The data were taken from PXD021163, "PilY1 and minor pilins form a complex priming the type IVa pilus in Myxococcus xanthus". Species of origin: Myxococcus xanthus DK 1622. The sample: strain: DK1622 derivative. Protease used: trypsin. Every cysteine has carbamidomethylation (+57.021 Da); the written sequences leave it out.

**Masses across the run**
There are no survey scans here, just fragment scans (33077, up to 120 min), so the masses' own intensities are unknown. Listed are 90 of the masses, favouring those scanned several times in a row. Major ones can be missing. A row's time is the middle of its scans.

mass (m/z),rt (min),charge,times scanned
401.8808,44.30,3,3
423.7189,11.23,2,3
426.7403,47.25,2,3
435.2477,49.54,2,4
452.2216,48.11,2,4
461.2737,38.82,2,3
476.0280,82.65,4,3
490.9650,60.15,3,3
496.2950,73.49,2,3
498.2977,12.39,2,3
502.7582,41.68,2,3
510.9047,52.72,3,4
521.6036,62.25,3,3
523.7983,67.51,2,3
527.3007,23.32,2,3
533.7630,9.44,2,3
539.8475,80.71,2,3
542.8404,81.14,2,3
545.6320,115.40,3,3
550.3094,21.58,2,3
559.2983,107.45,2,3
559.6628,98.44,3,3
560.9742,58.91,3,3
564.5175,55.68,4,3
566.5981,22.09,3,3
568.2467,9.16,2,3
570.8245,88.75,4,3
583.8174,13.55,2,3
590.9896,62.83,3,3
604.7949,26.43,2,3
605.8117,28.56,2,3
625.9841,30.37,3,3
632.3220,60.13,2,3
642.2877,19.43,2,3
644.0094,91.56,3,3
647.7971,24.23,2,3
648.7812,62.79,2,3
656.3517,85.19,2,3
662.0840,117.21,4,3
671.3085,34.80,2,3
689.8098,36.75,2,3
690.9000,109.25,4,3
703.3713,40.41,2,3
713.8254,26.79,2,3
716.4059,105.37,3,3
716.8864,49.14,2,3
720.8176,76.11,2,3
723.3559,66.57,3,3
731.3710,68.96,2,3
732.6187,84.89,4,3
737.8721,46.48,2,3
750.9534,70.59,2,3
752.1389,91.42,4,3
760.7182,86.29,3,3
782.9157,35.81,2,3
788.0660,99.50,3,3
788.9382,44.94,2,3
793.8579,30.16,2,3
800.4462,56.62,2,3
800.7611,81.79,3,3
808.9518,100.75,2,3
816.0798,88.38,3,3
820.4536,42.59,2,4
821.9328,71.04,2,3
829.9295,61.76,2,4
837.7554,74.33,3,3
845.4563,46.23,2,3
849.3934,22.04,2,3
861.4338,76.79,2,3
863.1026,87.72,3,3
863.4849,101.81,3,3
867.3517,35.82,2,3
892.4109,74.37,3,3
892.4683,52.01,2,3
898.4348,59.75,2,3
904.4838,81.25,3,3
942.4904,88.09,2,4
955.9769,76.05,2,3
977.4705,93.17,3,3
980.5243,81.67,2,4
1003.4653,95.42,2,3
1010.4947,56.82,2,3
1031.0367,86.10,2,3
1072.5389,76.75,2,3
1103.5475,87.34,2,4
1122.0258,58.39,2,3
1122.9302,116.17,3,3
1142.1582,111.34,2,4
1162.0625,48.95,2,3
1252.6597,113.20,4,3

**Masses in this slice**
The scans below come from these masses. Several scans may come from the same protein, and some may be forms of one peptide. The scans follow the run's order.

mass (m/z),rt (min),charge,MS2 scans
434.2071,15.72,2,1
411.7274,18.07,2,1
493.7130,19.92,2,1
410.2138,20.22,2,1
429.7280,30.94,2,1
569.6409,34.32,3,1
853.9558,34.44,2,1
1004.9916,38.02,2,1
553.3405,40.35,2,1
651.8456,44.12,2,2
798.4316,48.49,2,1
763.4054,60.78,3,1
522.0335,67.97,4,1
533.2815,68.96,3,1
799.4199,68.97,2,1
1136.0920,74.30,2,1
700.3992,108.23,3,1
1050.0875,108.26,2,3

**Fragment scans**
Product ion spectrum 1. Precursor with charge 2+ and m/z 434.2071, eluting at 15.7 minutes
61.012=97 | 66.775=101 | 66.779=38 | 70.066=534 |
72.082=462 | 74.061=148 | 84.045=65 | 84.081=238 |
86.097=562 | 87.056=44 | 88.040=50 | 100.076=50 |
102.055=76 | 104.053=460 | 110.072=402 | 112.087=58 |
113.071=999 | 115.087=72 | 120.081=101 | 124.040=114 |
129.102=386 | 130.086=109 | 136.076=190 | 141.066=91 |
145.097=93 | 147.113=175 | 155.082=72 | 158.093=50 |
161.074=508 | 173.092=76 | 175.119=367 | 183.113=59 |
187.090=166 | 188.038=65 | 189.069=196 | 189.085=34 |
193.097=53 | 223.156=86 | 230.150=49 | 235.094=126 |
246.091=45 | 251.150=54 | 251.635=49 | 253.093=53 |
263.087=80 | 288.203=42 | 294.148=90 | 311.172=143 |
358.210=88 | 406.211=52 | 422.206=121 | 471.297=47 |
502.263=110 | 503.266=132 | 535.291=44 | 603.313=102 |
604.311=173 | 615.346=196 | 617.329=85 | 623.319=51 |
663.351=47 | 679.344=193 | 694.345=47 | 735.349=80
Putative peptide: GMGSLGAM[Oxidation]K
Confidence in the match: confident
Could also be: none in contention
From: Inosine-5'-monophosphate dehydrogenase (guaB, Q1D5W4)
Fragment assignments:
84.081  K-NH3 immonium
86.097  L/I immonium
104.053  M immonium
129.102  y1-H2O
130.086  y1-NH3
147.113  y1
161.074  a2
189.069  b2
230.150  y2-CH4SO
246.091  b3
294.148  y2
358.210  y4-CH4SO
422.206  y4
535.291  y5
604.311  y6-H2O
615.346  y7-CH4SO
679.344  y7

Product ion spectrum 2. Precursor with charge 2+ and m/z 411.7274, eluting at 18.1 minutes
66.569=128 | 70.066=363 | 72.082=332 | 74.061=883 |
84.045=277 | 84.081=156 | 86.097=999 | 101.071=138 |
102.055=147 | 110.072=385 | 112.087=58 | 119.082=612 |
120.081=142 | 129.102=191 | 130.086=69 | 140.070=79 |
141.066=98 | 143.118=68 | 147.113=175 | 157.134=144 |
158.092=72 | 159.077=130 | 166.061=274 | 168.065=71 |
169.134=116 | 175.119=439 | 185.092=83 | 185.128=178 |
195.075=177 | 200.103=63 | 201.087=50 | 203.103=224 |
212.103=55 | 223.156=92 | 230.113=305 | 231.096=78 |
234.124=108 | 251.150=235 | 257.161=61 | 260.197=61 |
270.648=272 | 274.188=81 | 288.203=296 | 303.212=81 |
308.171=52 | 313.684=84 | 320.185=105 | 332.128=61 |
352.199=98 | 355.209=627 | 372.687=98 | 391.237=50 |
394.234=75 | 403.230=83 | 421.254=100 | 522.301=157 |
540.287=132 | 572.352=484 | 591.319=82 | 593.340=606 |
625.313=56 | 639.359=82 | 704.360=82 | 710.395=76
Putative peptide: TQATFVR
Confidence in the match: confident
Could also be: none in contention
From: Inosine-5'-monophosphate dehydrogenase (guaB, Q1D5W4)
Fragment assignments:
72.082  V immonium
74.061  a1
84.045  Q-NH3 immonium
101.071  Q immonium
112.087  R-NH3 immonium
120.081  F immonium
158.092  y1-NH3
175.119  y1
212.103  b2-H2O
230.113  b2
257.161  y2-NH3
274.188  y2
352.199  y6-H2O++
421.254  y3
522.301  y4
593.340  y5

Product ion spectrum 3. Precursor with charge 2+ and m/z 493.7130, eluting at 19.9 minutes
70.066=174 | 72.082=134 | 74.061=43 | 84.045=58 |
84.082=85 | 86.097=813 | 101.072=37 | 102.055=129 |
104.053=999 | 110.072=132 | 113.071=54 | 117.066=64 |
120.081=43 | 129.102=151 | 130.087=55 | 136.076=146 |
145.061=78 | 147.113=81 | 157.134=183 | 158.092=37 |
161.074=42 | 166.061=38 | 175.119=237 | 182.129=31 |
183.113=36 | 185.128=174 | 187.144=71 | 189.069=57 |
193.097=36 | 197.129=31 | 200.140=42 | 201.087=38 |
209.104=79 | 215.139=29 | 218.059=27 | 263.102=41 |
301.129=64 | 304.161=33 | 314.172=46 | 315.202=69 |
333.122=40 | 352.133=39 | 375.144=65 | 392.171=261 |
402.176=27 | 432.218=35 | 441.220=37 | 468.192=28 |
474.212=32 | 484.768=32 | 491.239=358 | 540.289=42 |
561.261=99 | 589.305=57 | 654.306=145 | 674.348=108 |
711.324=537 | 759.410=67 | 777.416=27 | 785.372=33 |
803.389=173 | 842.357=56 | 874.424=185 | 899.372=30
Putative peptide: SGMGYVGCR
Confidence in the match: confident
Could also be: none in contention
From: Inosine-5'-monophosphate dehydrogenase (guaB, Q1D5W4)
Fragment assignments:
72.082  V immonium
104.053  M immonium
117.066  a2
136.076  Y immonium
145.061  b2
158.092  y1-NH3
161.074  internal-GM-CO
175.119  y1
189.069  internal-GM
218.059  internal-GC
333.122  b4
352.133  internal-MGY
375.144  y3-NH3
392.171  y3
474.212  y4-NH3
491.239  y4
654.306  y5
711.324  y6
842.357  y7
Further peaks fit a co-eluting peptide: IAELEQER/2 at m/z 494.26, with b2 185.128, y2 304.161, b3 314.172, y3 432.218, y4 561.261, y5 674.348, y6 803.389, y7 874.424

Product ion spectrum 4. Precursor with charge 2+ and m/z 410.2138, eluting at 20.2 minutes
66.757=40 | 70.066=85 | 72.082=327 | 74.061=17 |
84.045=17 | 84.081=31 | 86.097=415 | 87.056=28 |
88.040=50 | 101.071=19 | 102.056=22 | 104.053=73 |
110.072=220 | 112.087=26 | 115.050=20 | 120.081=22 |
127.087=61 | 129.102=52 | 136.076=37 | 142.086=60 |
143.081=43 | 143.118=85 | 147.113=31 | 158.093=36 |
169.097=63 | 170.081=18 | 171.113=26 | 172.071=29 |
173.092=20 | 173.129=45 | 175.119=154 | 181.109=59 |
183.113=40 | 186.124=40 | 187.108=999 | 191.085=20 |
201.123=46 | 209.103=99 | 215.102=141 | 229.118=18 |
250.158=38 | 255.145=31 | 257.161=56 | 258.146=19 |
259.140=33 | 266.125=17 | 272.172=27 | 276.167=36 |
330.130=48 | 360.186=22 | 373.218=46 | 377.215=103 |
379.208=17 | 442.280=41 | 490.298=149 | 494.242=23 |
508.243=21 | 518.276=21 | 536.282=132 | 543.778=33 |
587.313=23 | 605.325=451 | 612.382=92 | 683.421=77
Putative peptide: DVDLTTR
Confidence in the match: confident
Could also be: none in contention
From: Inosine-5'-monophosphate dehydrogenase (guaB, Q1D5W4)
Fragment assignments:
72.082  V immonium
74.061  T immonium
86.097  L/I immonium
88.040  a1
112.087  R-NH3 immonium
158.093  y1-NH3
175.119  y1
187.108  a2
201.123  internal-DL-CO
215.102  b2
229.118  internal-DL
259.140  y2-NH3
276.167  y2
330.130  b3
360.186  y3-NH3
377.215  y3
490.298  y4
587.313  y5-H2O
605.325  y5

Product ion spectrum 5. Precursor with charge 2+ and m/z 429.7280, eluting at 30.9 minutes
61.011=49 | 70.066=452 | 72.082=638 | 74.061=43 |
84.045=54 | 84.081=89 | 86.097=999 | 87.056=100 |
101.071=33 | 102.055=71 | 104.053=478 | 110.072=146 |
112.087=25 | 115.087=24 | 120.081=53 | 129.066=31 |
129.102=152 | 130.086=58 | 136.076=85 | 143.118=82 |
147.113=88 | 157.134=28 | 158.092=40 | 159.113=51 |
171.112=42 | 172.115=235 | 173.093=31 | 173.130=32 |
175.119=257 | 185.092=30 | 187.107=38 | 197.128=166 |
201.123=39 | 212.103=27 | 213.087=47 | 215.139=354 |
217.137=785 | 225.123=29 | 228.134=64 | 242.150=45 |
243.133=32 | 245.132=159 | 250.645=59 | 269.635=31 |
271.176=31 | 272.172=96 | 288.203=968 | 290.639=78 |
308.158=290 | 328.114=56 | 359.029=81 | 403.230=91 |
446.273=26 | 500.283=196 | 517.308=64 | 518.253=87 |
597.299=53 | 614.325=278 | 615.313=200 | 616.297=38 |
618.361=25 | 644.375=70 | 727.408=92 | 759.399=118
Putative peptide: MLNPDIR
Confidence in the match: confident
Could also be: none in contention
From: Inosine-5'-monophosphate dehydrogenase (guaB, Q1D5W4)
Fragment assignments:
70.066  P immonium
86.097  L/I immonium
87.056  N immonium
104.053  M immonium
112.087  R-NH3 immonium
158.092  y1-NH3
175.119  y1
185.092  internal-PD-CO
212.103  internal-NP
213.087  internal-PD
217.137  a2
228.134  internal-LN
245.132  b2
250.645  y4++
271.176  y2-NH3
288.203  y2
403.230  y3
500.283  y4
597.299  y5-NH3
614.325  y5
727.408  y6

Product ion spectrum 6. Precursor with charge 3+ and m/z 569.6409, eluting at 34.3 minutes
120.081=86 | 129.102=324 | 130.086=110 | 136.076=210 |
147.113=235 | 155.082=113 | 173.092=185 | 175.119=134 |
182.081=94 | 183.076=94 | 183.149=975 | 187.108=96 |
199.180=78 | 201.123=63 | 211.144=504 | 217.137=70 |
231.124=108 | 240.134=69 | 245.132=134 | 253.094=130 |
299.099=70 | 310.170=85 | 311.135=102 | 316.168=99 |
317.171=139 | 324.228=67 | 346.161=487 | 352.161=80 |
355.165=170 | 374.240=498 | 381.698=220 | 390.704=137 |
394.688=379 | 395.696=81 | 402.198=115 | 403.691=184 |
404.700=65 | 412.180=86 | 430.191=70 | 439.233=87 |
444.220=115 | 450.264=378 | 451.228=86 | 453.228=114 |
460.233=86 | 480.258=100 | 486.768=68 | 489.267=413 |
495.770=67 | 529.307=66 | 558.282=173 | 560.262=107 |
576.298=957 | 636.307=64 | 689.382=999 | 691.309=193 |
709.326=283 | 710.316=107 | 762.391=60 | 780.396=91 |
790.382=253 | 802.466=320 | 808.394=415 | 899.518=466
Putative peptide: EAQKHDVPIISDGGIK
Confidence in the match: confident
Could also be: none in contention
From: Inosine-5'-monophosphate dehydrogenase (guaB, Q1D5W4)
Fragment assignments:
129.102  y1-H2O
130.086  y1-NH3
147.113  y1
173.092  a2
183.076  b2-H2O
183.149  internal-PI-CO
201.123  internal-IS
211.144  internal-PI
253.094  internal-HD
311.135  b3-H2O
324.228  internal-PII
346.161  b6-H2O++
352.161  internal-HDV
355.165  b6++
374.240  y4
395.696  b7-H2O++
404.700  b7++
439.233  b4-H2O
444.220  b8-H2O++
450.264  y9++
453.228  b8++
480.258  internal-KHDV
489.267  y5
558.282  y6-H2O
576.298  y6
689.382  y7
691.309  b6-H2O
709.326  b6
780.396  a7
790.382  b7-H2O
802.466  y8
808.394  b7
899.518  y9

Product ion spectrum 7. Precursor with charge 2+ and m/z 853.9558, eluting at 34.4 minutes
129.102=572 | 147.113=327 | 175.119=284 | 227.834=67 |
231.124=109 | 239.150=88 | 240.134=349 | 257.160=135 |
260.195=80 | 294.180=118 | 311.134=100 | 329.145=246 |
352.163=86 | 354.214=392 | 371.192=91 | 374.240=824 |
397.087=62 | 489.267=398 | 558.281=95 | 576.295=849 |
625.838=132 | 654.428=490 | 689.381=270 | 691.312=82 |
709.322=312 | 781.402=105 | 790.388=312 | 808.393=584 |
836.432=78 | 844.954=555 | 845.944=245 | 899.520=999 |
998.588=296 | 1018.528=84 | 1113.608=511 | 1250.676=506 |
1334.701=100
Same neutral mass as scan 6, in a different charge state and at about the same time. Recurring here: scan 6's b6, b7, y1, y4, y5, y6, y7 and y9.
Putative peptide: EAQKHDVPIISDGGIK
Confidence in the match: confident
Could also be: none in contention
From: Inosine-5'-monophosphate dehydrogenase (guaB, Q1D5W4)
Fragment assignments:
129.102  y1-H2O
147.113  y1
257.160  internal-QK
260.195  y2
311.134  b3-H2O
329.145  b3
352.163  internal-HDV
374.240  y4
489.267  y5
558.281  y6-H2O
576.295  y6
625.838  y12++
689.381  y7
691.312  b6-H2O
709.322  b6
790.388  b7-H2O
808.393  b7
844.954  prec-H2O++
899.520  y9
998.588  y10
1018.528  b9
1113.608  y11
1250.676  y12

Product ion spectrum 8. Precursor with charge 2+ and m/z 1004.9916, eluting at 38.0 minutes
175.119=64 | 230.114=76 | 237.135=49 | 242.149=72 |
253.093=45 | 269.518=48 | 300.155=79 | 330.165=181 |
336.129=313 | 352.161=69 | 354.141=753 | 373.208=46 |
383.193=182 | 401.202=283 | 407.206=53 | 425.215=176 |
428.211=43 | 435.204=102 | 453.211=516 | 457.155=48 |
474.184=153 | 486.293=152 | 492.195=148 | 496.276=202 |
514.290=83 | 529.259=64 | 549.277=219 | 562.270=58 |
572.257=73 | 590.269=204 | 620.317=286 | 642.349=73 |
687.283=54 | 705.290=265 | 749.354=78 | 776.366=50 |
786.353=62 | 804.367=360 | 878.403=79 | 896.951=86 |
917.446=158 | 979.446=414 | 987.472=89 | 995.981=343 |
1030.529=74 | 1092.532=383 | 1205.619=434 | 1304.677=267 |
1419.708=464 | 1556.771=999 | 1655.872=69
Putative peptide: ESHVHDVIITEEAPNYR
Confidence in the match: confident
Could also be: none in contention
From: Inosine-5'-monophosphate dehydrogenase (guaB, Q1D5W4)
Fragment assignments:
175.119  y1
237.135  internal-HV
253.093  internal-HD
336.129  b3-H2O
352.161  internal-VHD
354.141  b3
425.215  a4
435.204  b4-H2O
453.211  b4
549.277  y4
562.270  a5
572.257  b5-H2O
590.269  b5
620.317  y5
687.283  b6-H2O
705.290  b6
749.354  y6
776.366  a7
786.353  b7-H2O
804.367  b7
878.403  y7
896.951  y15++
917.446  b8
979.446  y8
995.981  prec-H2O++
1030.529  b9
1092.532  y9
1205.619  y10
1304.677  y11
1419.708  y12
1556.771  y13

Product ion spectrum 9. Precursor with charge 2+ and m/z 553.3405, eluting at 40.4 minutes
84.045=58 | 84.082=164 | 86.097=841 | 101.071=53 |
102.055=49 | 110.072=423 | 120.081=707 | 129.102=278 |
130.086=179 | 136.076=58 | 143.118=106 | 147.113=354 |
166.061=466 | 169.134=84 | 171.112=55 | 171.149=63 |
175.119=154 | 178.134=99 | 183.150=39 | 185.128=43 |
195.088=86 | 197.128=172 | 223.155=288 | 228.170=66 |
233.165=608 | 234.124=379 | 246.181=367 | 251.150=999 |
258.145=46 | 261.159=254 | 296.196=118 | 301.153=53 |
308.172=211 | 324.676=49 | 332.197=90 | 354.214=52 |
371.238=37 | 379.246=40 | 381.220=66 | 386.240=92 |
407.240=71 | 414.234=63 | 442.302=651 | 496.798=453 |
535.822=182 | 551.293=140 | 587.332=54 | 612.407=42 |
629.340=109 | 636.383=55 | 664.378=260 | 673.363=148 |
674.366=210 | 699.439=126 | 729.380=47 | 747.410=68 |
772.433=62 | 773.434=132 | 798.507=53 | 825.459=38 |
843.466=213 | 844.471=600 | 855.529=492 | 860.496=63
Putative peptide: LHGVSGIPVVK
Confidence in the match: possible
Could also be: IHGVSGIPVVK, possible
From: Inosine-5'-monophosphate dehydrogenase (guaB, Q1D5W4)
Fragment assignments under the best match:
84.082  K-NH3 immonium
86.097  L/I immonium
110.072  H immonium
129.102  y1-H2O
130.086  y1-NH3
143.118  internal-GI-CO
147.113  y1
169.134  internal-PV-CO
171.112  internal-GI
195.088  internal-HG
197.128  internal-PV
223.155  a2
228.170  y2-H2O
246.181  y2
251.150  b2
258.145  internal-SGI
296.196  internal-PVV
301.153  internal-GVSG
308.172  b3
379.246  a4
381.220  b8++
407.240  b4
442.302  y4
496.798  y10++
551.293  b6
612.407  y6
636.383  a7
664.378  b7
699.439  y7
798.507  y8
855.529  y9
860.496  b9

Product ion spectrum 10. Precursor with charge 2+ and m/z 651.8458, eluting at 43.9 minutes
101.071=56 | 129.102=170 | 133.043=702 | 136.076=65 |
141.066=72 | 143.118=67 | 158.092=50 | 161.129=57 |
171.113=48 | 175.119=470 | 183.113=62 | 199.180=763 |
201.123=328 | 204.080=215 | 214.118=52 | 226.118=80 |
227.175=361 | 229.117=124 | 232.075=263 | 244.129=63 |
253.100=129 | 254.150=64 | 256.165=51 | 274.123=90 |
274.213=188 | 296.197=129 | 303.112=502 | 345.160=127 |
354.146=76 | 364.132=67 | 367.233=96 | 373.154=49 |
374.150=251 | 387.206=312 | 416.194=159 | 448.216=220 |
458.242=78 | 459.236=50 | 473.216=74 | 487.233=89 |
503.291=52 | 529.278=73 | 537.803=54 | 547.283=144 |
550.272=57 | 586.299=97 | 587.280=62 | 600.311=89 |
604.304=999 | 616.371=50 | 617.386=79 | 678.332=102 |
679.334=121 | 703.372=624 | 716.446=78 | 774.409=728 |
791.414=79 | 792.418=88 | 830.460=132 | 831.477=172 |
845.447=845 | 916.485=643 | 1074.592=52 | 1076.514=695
Putative peptide: LLCAAAVGVSADR
Confidence in the match: confident
Could also be: none in contention
From: Inosine-5'-monophosphate dehydrogenase (guaB, Q1D5W4)
Fragment assignments:
133.043  C(cam) immonium
143.118  internal-AV-CO
158.092  y1-NH3
171.113  internal-AV
175.119  y1
199.180  a2
204.080  internal-CA-CO
214.118  internal-AAA
226.118  internal-GVS-H2O
227.175  b2
232.075  internal-CA
244.129  internal-GVS
256.165  internal-VGV
274.123  internal-LC
303.112  internal-CAA
345.160  internal-LCA
374.150  internal-CAAA
387.206  b3
416.194  internal-LCAA
448.216  y4
458.242  b4
529.278  b5
547.283  y5
586.299  y6-H2O
587.280  y6-NH3
600.311  b6
604.304  y6
703.372  y7
774.409  y8
845.447  y9
916.485  y10
1076.514  y11

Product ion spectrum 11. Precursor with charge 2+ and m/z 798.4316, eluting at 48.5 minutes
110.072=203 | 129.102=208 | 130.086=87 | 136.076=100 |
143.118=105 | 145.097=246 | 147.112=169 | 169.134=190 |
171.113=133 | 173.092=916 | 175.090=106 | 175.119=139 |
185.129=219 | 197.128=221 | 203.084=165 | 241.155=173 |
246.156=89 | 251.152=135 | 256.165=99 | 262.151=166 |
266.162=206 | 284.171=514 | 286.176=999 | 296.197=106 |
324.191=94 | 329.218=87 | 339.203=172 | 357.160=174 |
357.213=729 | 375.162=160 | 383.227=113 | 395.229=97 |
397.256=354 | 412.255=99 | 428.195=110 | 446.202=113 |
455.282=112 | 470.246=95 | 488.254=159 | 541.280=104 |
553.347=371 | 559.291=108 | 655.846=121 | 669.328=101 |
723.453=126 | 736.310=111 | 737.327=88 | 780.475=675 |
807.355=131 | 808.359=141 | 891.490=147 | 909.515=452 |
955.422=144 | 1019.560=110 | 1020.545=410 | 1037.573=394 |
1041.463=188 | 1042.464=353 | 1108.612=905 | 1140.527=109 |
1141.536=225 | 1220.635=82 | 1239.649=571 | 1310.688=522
Putative peptide: TAIAMAQEGGIGVIHK
Confidence in the match: confident
Could also be: none in contention
From: Inosine-5'-monophosphate dehydrogenase (guaB, Q1D5W4)
Fragment assignments:
110.072  H immonium
129.102  y1-H2O
130.086  y1-NH3
143.118  internal-GI-CO
145.097  a2
147.112  y1
171.113  internal-GI
173.092  b2
175.090  internal-AM-CO
185.129  internal-AI
203.084  internal-AM
251.152  internal-IH
256.165  internal-AIA
266.162  y2-H2O
284.171  y2
286.176  b3
329.218  a4
339.203  b4-H2O
357.213  b4
397.256  y3
470.246  b5-H2O
488.254  b5
541.280  b6-H2O
553.347  y5
559.291  b6
655.846  y13++
723.453  y7
780.475  y8
909.515  y9
1019.560  y10-H2O
1020.545  y10-NH3
1037.573  y10
1108.612  y11
1239.649  y12
1310.688  y13

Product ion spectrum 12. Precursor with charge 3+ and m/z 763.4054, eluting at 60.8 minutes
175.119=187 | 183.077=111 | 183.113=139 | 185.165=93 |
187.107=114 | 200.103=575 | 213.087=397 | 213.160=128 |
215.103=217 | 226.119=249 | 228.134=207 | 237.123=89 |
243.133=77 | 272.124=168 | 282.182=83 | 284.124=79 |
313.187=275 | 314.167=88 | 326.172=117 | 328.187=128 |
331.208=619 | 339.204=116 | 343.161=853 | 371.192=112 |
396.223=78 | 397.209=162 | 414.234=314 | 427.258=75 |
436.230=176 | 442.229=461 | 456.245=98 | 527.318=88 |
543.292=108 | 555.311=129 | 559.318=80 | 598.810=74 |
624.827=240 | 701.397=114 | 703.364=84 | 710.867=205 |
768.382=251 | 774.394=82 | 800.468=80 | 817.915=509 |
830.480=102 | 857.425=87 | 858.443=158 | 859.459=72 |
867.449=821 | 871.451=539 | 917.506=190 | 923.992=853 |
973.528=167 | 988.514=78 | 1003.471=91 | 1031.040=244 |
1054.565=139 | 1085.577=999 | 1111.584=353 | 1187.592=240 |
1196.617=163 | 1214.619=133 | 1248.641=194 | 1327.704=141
Putative peptide: AGVDVIVVDTAHGHSTAVLDGVR
Confidence in the match: confident
Could also be: none in contention
From: Inosine-5'-monophosphate dehydrogenase (guaB, Q1D5W4)
Fragment assignments:
175.119  y1
185.165  internal-VI-CO
187.107  internal-VD-CO
213.160  internal-VI
215.103  internal-VD
228.134  b3
272.124  internal-GVD
328.187  internal-DVI
331.208  y3
343.161  b4
371.192  internal-GVDV
414.234  a5
427.258  internal-VDVI
442.229  b5
527.318  a6
555.311  b6
559.318  y5
624.827  y12++
710.867  y14++
768.382  y15++
817.915  y16++
830.480  y8
858.443  y17-H2O++
867.449  y17++
917.506  y9
923.992  y18++
973.528  y19++
1031.040  y20++
1054.565  y10
1111.584  y11
1248.641  y12
Further peaks fit a co-eluting peptide: LATGVGDEGGYAPDLPANEEALK/3 at m/z 763.04, with y6 703.364, y7 774.394, y8 871.451, y11 1196.617

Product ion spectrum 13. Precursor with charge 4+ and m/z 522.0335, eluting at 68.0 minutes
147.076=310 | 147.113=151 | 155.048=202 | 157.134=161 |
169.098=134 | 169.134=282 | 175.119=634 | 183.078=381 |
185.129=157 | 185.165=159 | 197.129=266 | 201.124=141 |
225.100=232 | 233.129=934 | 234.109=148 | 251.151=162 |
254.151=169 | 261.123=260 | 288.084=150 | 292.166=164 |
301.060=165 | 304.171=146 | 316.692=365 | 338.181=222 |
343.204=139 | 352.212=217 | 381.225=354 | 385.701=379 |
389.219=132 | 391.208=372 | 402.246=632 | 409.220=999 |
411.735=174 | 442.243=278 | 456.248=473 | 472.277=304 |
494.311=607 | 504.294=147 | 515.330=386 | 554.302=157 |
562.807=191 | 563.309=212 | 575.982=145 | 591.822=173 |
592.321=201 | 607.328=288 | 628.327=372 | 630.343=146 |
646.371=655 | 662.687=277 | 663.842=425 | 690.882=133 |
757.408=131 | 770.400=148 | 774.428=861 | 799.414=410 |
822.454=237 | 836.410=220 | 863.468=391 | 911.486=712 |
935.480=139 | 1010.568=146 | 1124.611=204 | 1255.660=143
Putative peptide: VPYKGTLAMNVHQMLGGIR
Confidence in the match: confident
Could also be: none in contention
From: Inosine-5'-monophosphate dehydrogenase (guaB, Q1D5W4)
Fragment assignments:
157.134  internal-LA-CO
169.134  a2
175.119  y1
185.129  internal-LA
197.129  b2
233.129  internal-PY-CO
261.123  internal-PY
292.166  internal-YK
389.219  internal-PYK
402.246  y4
456.248  y8++
515.330  y5
562.807  y10++
563.309  y10++ 13C
575.982  y16+++
628.327  y11++
630.343  y17+++
646.371  y6
662.687  y18+++
663.842  y12++
757.408  y7-NH3
774.428  y7
799.414  y15++
863.468  y16++
911.486  y8
1010.568  y9
1124.611  y10
1255.660  y11

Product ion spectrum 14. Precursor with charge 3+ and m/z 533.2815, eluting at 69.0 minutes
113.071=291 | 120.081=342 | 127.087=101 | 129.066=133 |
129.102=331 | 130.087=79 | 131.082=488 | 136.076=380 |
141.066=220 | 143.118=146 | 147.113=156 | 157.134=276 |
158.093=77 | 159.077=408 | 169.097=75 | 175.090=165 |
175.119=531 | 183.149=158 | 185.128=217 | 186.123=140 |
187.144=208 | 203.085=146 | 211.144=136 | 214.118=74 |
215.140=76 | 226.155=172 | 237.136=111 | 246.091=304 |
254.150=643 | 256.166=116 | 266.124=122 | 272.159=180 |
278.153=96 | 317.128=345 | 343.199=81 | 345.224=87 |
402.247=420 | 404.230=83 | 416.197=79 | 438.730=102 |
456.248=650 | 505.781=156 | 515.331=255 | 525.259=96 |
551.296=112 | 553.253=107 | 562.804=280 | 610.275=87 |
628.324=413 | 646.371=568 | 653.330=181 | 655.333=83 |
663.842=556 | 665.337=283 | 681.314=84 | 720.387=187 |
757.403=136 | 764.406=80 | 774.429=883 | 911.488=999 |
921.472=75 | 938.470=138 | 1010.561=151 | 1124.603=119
Compared with scan 13, this peptide measures about 487.28 Da lighter. Shared peaks include scan 13's y7, y8, y8++, y9, y10, y10++, y11++ and y12++.
Putative peptide: GTLAMNVHQMLGGIR
Confidence in the match: confident
Could also be: none in contention
From: Inosine-5'-monophosphate dehydrogenase (guaB, Q1D5W4)
Fragment assignments:
131.082  a2
141.066  b2-H2O
157.134  internal-LA-CO
158.093  y1-NH3
159.077  b2
175.090  internal-AM-CO
175.119  y1
185.128  internal-LA
186.123  internal-NV-CO
187.144  internal-TL-CO
203.085  internal-AM
214.118  internal-NV
215.140  internal-TL
237.136  internal-VH
246.091  internal-MN
254.150  b3-H2O
266.124  internal-HQ
272.159  b3
317.128  internal-AMN
343.199  b4
345.224  y3
402.247  y4
416.197  internal-AMNV
456.248  y8++
505.781  y9++
515.331  y5
562.804  y10++
628.324  y11++
646.371  y6
655.333  y12-NH3++
663.842  y12++
720.387  y13++
757.403  y7-NH3
774.429  y7
911.488  y8
1010.561  y9
1124.603  y10

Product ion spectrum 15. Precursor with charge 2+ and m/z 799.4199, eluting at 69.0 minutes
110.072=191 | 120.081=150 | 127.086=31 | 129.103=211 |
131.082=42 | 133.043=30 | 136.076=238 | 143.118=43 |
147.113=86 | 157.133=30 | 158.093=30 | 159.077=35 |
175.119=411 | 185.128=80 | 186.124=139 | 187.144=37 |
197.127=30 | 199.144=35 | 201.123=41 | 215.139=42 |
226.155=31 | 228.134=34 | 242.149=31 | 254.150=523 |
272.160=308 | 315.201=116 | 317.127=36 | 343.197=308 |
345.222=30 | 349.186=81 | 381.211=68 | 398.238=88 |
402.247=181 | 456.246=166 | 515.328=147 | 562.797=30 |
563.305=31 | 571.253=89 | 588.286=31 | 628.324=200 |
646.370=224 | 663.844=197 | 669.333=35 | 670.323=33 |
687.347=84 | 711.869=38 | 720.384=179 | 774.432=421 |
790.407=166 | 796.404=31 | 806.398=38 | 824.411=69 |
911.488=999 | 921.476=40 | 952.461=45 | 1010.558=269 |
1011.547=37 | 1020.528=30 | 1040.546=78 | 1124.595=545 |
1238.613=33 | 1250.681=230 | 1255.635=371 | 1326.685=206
The same neutral mass as scan 14, at another charge and at about the same time. Shared peaks include that scan's y8, y8++, y9, y10, y10++, y11++, y12++ and y13++.
Putative peptide: GTLAMNVHQMLGGIR
Confidence in the match: confident
Could also be: none in contention
From: Inosine-5'-monophosphate dehydrogenase (guaB, Q1D5W4)
Fragment assignments:
110.072  H immonium
131.082  a2
157.133  internal-LA-CO
158.093  y1-NH3
159.077  b2
175.119  y1
185.128  internal-LA
187.144  internal-TL-CO
197.127  internal-TL-H2O
215.139  internal-TL
228.134  internal-LGG
254.150  b3-H2O
272.160  b3
315.201  a4
317.127  internal-AMN
343.197  b4
345.222  y3
402.247  y4
456.246  y8++
515.328  y5
562.797  y10++
571.253  b6-NH3
588.286  b6
628.324  y11++
646.370  y6
663.844  y12++
669.333  b7-H2O
670.323  b7-NH3
687.347  b7
711.869  y13-NH3++
720.384  y13++
774.432  y7
790.407  prec-H2O++
806.398  b8-H2O
824.411  b8
911.488  y8
952.461  b9
1010.558  y9
1124.595  y10
1238.613  y11-NH3
1255.635  y11
1326.685  y12

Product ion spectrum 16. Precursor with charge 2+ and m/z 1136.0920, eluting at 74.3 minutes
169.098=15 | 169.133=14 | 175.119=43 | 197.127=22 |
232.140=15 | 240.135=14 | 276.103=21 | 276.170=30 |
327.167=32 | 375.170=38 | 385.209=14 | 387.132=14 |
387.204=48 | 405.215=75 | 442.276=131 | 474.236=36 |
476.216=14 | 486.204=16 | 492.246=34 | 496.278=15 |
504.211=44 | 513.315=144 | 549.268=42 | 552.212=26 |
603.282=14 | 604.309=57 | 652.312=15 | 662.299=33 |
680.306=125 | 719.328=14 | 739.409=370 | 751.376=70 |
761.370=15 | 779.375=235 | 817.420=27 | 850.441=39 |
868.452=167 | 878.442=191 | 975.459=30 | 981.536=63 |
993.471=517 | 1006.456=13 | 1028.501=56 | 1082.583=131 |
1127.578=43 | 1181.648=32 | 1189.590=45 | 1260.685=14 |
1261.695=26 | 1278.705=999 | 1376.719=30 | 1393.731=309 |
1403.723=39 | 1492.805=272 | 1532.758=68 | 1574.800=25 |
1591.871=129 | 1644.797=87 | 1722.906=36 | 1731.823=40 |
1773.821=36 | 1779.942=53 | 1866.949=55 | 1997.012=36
Putative peptide: KFESGMVVDPVTIEPEAPLGR
Confidence in the match: confident
Could also be: none in contention
From: Inosine-5'-monophosphate dehydrogenase (guaB, Q1D5W4)
Fragment assignments:
169.098  internal-AP
169.133  internal-PV-CO
175.119  y1
197.127  internal-PV
232.140  y2
276.103  internal-SGM
276.170  b2
375.170  internal-SGMV
387.204  b3-H2O
405.215  b3
442.276  y4
474.236  b4-H2O
492.246  b4
513.315  y5
549.268  b5
652.312  a6
662.299  b6-H2O
680.306  b6
739.409  y7
751.376  a7
761.370  b7-H2O
779.375  b7
850.441  y8-H2O
868.452  y8
878.442  b8
975.459  b9-H2O
981.536  y9
993.471  b9
1082.583  y10
1127.578  prec-NH3++
1181.648  y11
1189.590  b11
1260.685  y12-H2O
1278.705  y12
1393.731  y13
1403.723  b13
1492.805  y14
1532.758  b14
1591.871  y15
1722.906  y16
1779.942  y17
1866.949  y18

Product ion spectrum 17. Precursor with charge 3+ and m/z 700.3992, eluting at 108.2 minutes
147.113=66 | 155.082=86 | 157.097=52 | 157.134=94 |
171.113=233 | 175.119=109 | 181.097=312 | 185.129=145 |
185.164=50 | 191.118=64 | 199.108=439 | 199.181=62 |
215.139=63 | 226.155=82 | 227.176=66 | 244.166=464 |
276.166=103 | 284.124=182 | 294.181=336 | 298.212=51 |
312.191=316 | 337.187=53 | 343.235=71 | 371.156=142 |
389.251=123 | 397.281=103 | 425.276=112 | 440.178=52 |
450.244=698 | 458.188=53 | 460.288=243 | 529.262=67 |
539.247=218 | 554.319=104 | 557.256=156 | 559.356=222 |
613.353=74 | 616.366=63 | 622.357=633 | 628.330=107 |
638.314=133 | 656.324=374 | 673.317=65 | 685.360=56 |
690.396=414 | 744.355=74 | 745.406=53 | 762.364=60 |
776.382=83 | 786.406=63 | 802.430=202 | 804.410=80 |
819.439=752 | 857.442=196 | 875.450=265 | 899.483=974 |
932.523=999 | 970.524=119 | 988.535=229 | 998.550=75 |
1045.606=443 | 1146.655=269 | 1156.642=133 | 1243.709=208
Putative peptide: LALTFDDVLLVPGESSVVPK
Confidence in the match: probable
Could also be: none in contention
From: Inosine-5'-monophosphate dehydrogenase (guaB, Q1D5W4)
Fragment assignments:
147.113  y1
157.134  a2
185.129  b2
226.155  y2-H2O
244.166  y2
284.124  internal-PGE
298.212  b3
343.235  y3
371.156  internal-PGES
425.276  y4-NH3
450.244  y9++
458.188  internal-PGESS
557.256  internal-PGESSV
616.366  y6
745.406  y7
776.382  b7
802.430  y8
857.442  b8-H2O
875.450  b8
899.483  y9
970.524  b9-H2O
988.535  b9
998.550  y10

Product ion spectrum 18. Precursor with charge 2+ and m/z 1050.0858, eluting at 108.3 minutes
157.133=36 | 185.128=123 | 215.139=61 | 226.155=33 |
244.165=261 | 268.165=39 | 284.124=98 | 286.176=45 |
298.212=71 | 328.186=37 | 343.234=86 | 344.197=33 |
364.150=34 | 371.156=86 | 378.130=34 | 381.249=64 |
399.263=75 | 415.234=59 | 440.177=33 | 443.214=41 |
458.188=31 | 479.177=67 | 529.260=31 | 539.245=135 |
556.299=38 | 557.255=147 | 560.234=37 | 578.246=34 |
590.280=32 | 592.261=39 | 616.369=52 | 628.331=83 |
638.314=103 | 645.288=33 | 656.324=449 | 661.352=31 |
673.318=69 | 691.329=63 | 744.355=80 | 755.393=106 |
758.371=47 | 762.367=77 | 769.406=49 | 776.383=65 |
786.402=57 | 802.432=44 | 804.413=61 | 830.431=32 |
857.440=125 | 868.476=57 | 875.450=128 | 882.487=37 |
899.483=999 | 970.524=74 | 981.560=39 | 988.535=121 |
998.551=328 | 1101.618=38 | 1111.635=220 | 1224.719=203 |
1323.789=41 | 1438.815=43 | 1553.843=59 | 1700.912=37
Same neutral mass as scan 17, in a different charge state and at about the same time. The peaks in common include that scan's b8, b9, y2, y3, y6, y8, y9 and y10.
Putative peptide: LALTFDDVLLVPGESSVVPK
Confidence in the match: confident
Could also be: none in contention
From: Inosine-5'-monophosphate dehydrogenase (guaB, Q1D5W4)
Fragment assignments:
157.133  a2
185.128  b2
215.139  internal-LT
226.155  y2-H2O
244.165  y2
268.165  internal-ALT-H2O
284.124  internal-PGE
286.176  internal-ALT
298.212  b3
328.186  internal-DVL
343.234  y3
364.150  internal-TFD
371.156  internal-PGES
378.130  internal-FDD
381.249  b4-H2O
399.263  b4
443.214  internal-DDVL
458.188  internal-PGESS
479.177  internal-TFDD
557.255  internal-PGESSV
616.369  y6
661.352  b6
758.371  b7-H2O
776.383  b7
802.432  y8
857.440  b8-H2O
875.450  b8
899.483  y9
970.524  b9-H2O
988.535  b9
998.551  y10
1101.618  b10
1111.635  y11
1224.719  y12
1323.789  y13
1438.815  y14
1553.843  y15
1700.912  y16

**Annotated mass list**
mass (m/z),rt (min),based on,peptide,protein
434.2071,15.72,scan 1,GMGSLGAM[Oxidation]K,guaB
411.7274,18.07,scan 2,TQATFVR,guaB
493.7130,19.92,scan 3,SGMGYVGCR,guaB
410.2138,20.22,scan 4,DVDLTTR,guaB
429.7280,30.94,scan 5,MLNPDIR,guaB
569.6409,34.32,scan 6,EAQKHDVPIISDGGIK,guaB
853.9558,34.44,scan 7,EAQKHDVPIISDGGIK,guaB
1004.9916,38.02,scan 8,ESHVHDVIITEEAPNYR,guaB
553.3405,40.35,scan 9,LHGVSGIPVVK (I or L uncertain),guaB
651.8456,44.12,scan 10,LLCAAAVGVSADR,guaB
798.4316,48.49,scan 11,TAIAMAQEGGIGVIHK,guaB
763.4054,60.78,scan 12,AGVDVIVVDTAHGHSTAVLDGVR,guaB
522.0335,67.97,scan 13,VPYKGTLAMNVHQMLGGIR,guaB
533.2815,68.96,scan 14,GTLAMNVHQMLGGIR,guaB
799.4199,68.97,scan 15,GTLAMNVHQMLGGIR,guaB
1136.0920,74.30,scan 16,KFESGMVVDPVTIEPEAPLGR,guaB
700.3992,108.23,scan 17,LALTFDDVLLVPGESSVVPK,guaB
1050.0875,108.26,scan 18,LALTFDDVLLVPGESSVVPK,guaB

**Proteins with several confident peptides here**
- Scans 1, 2, 3, 4, 5, 6, 7, 8, 9, 10, 11, 12, 13, 14, 15, 16, 17 and 18: 15 peptides of Inosine-5'-monophosphate dehydrogenase (guaB, Q1D5W4). These scans cover residues 1-34, 58-73, 89-109, 116-126, 216-228, 238-260, 325-340, 385-393, 419-446, 453-459 and 467-483 of its 485 residues.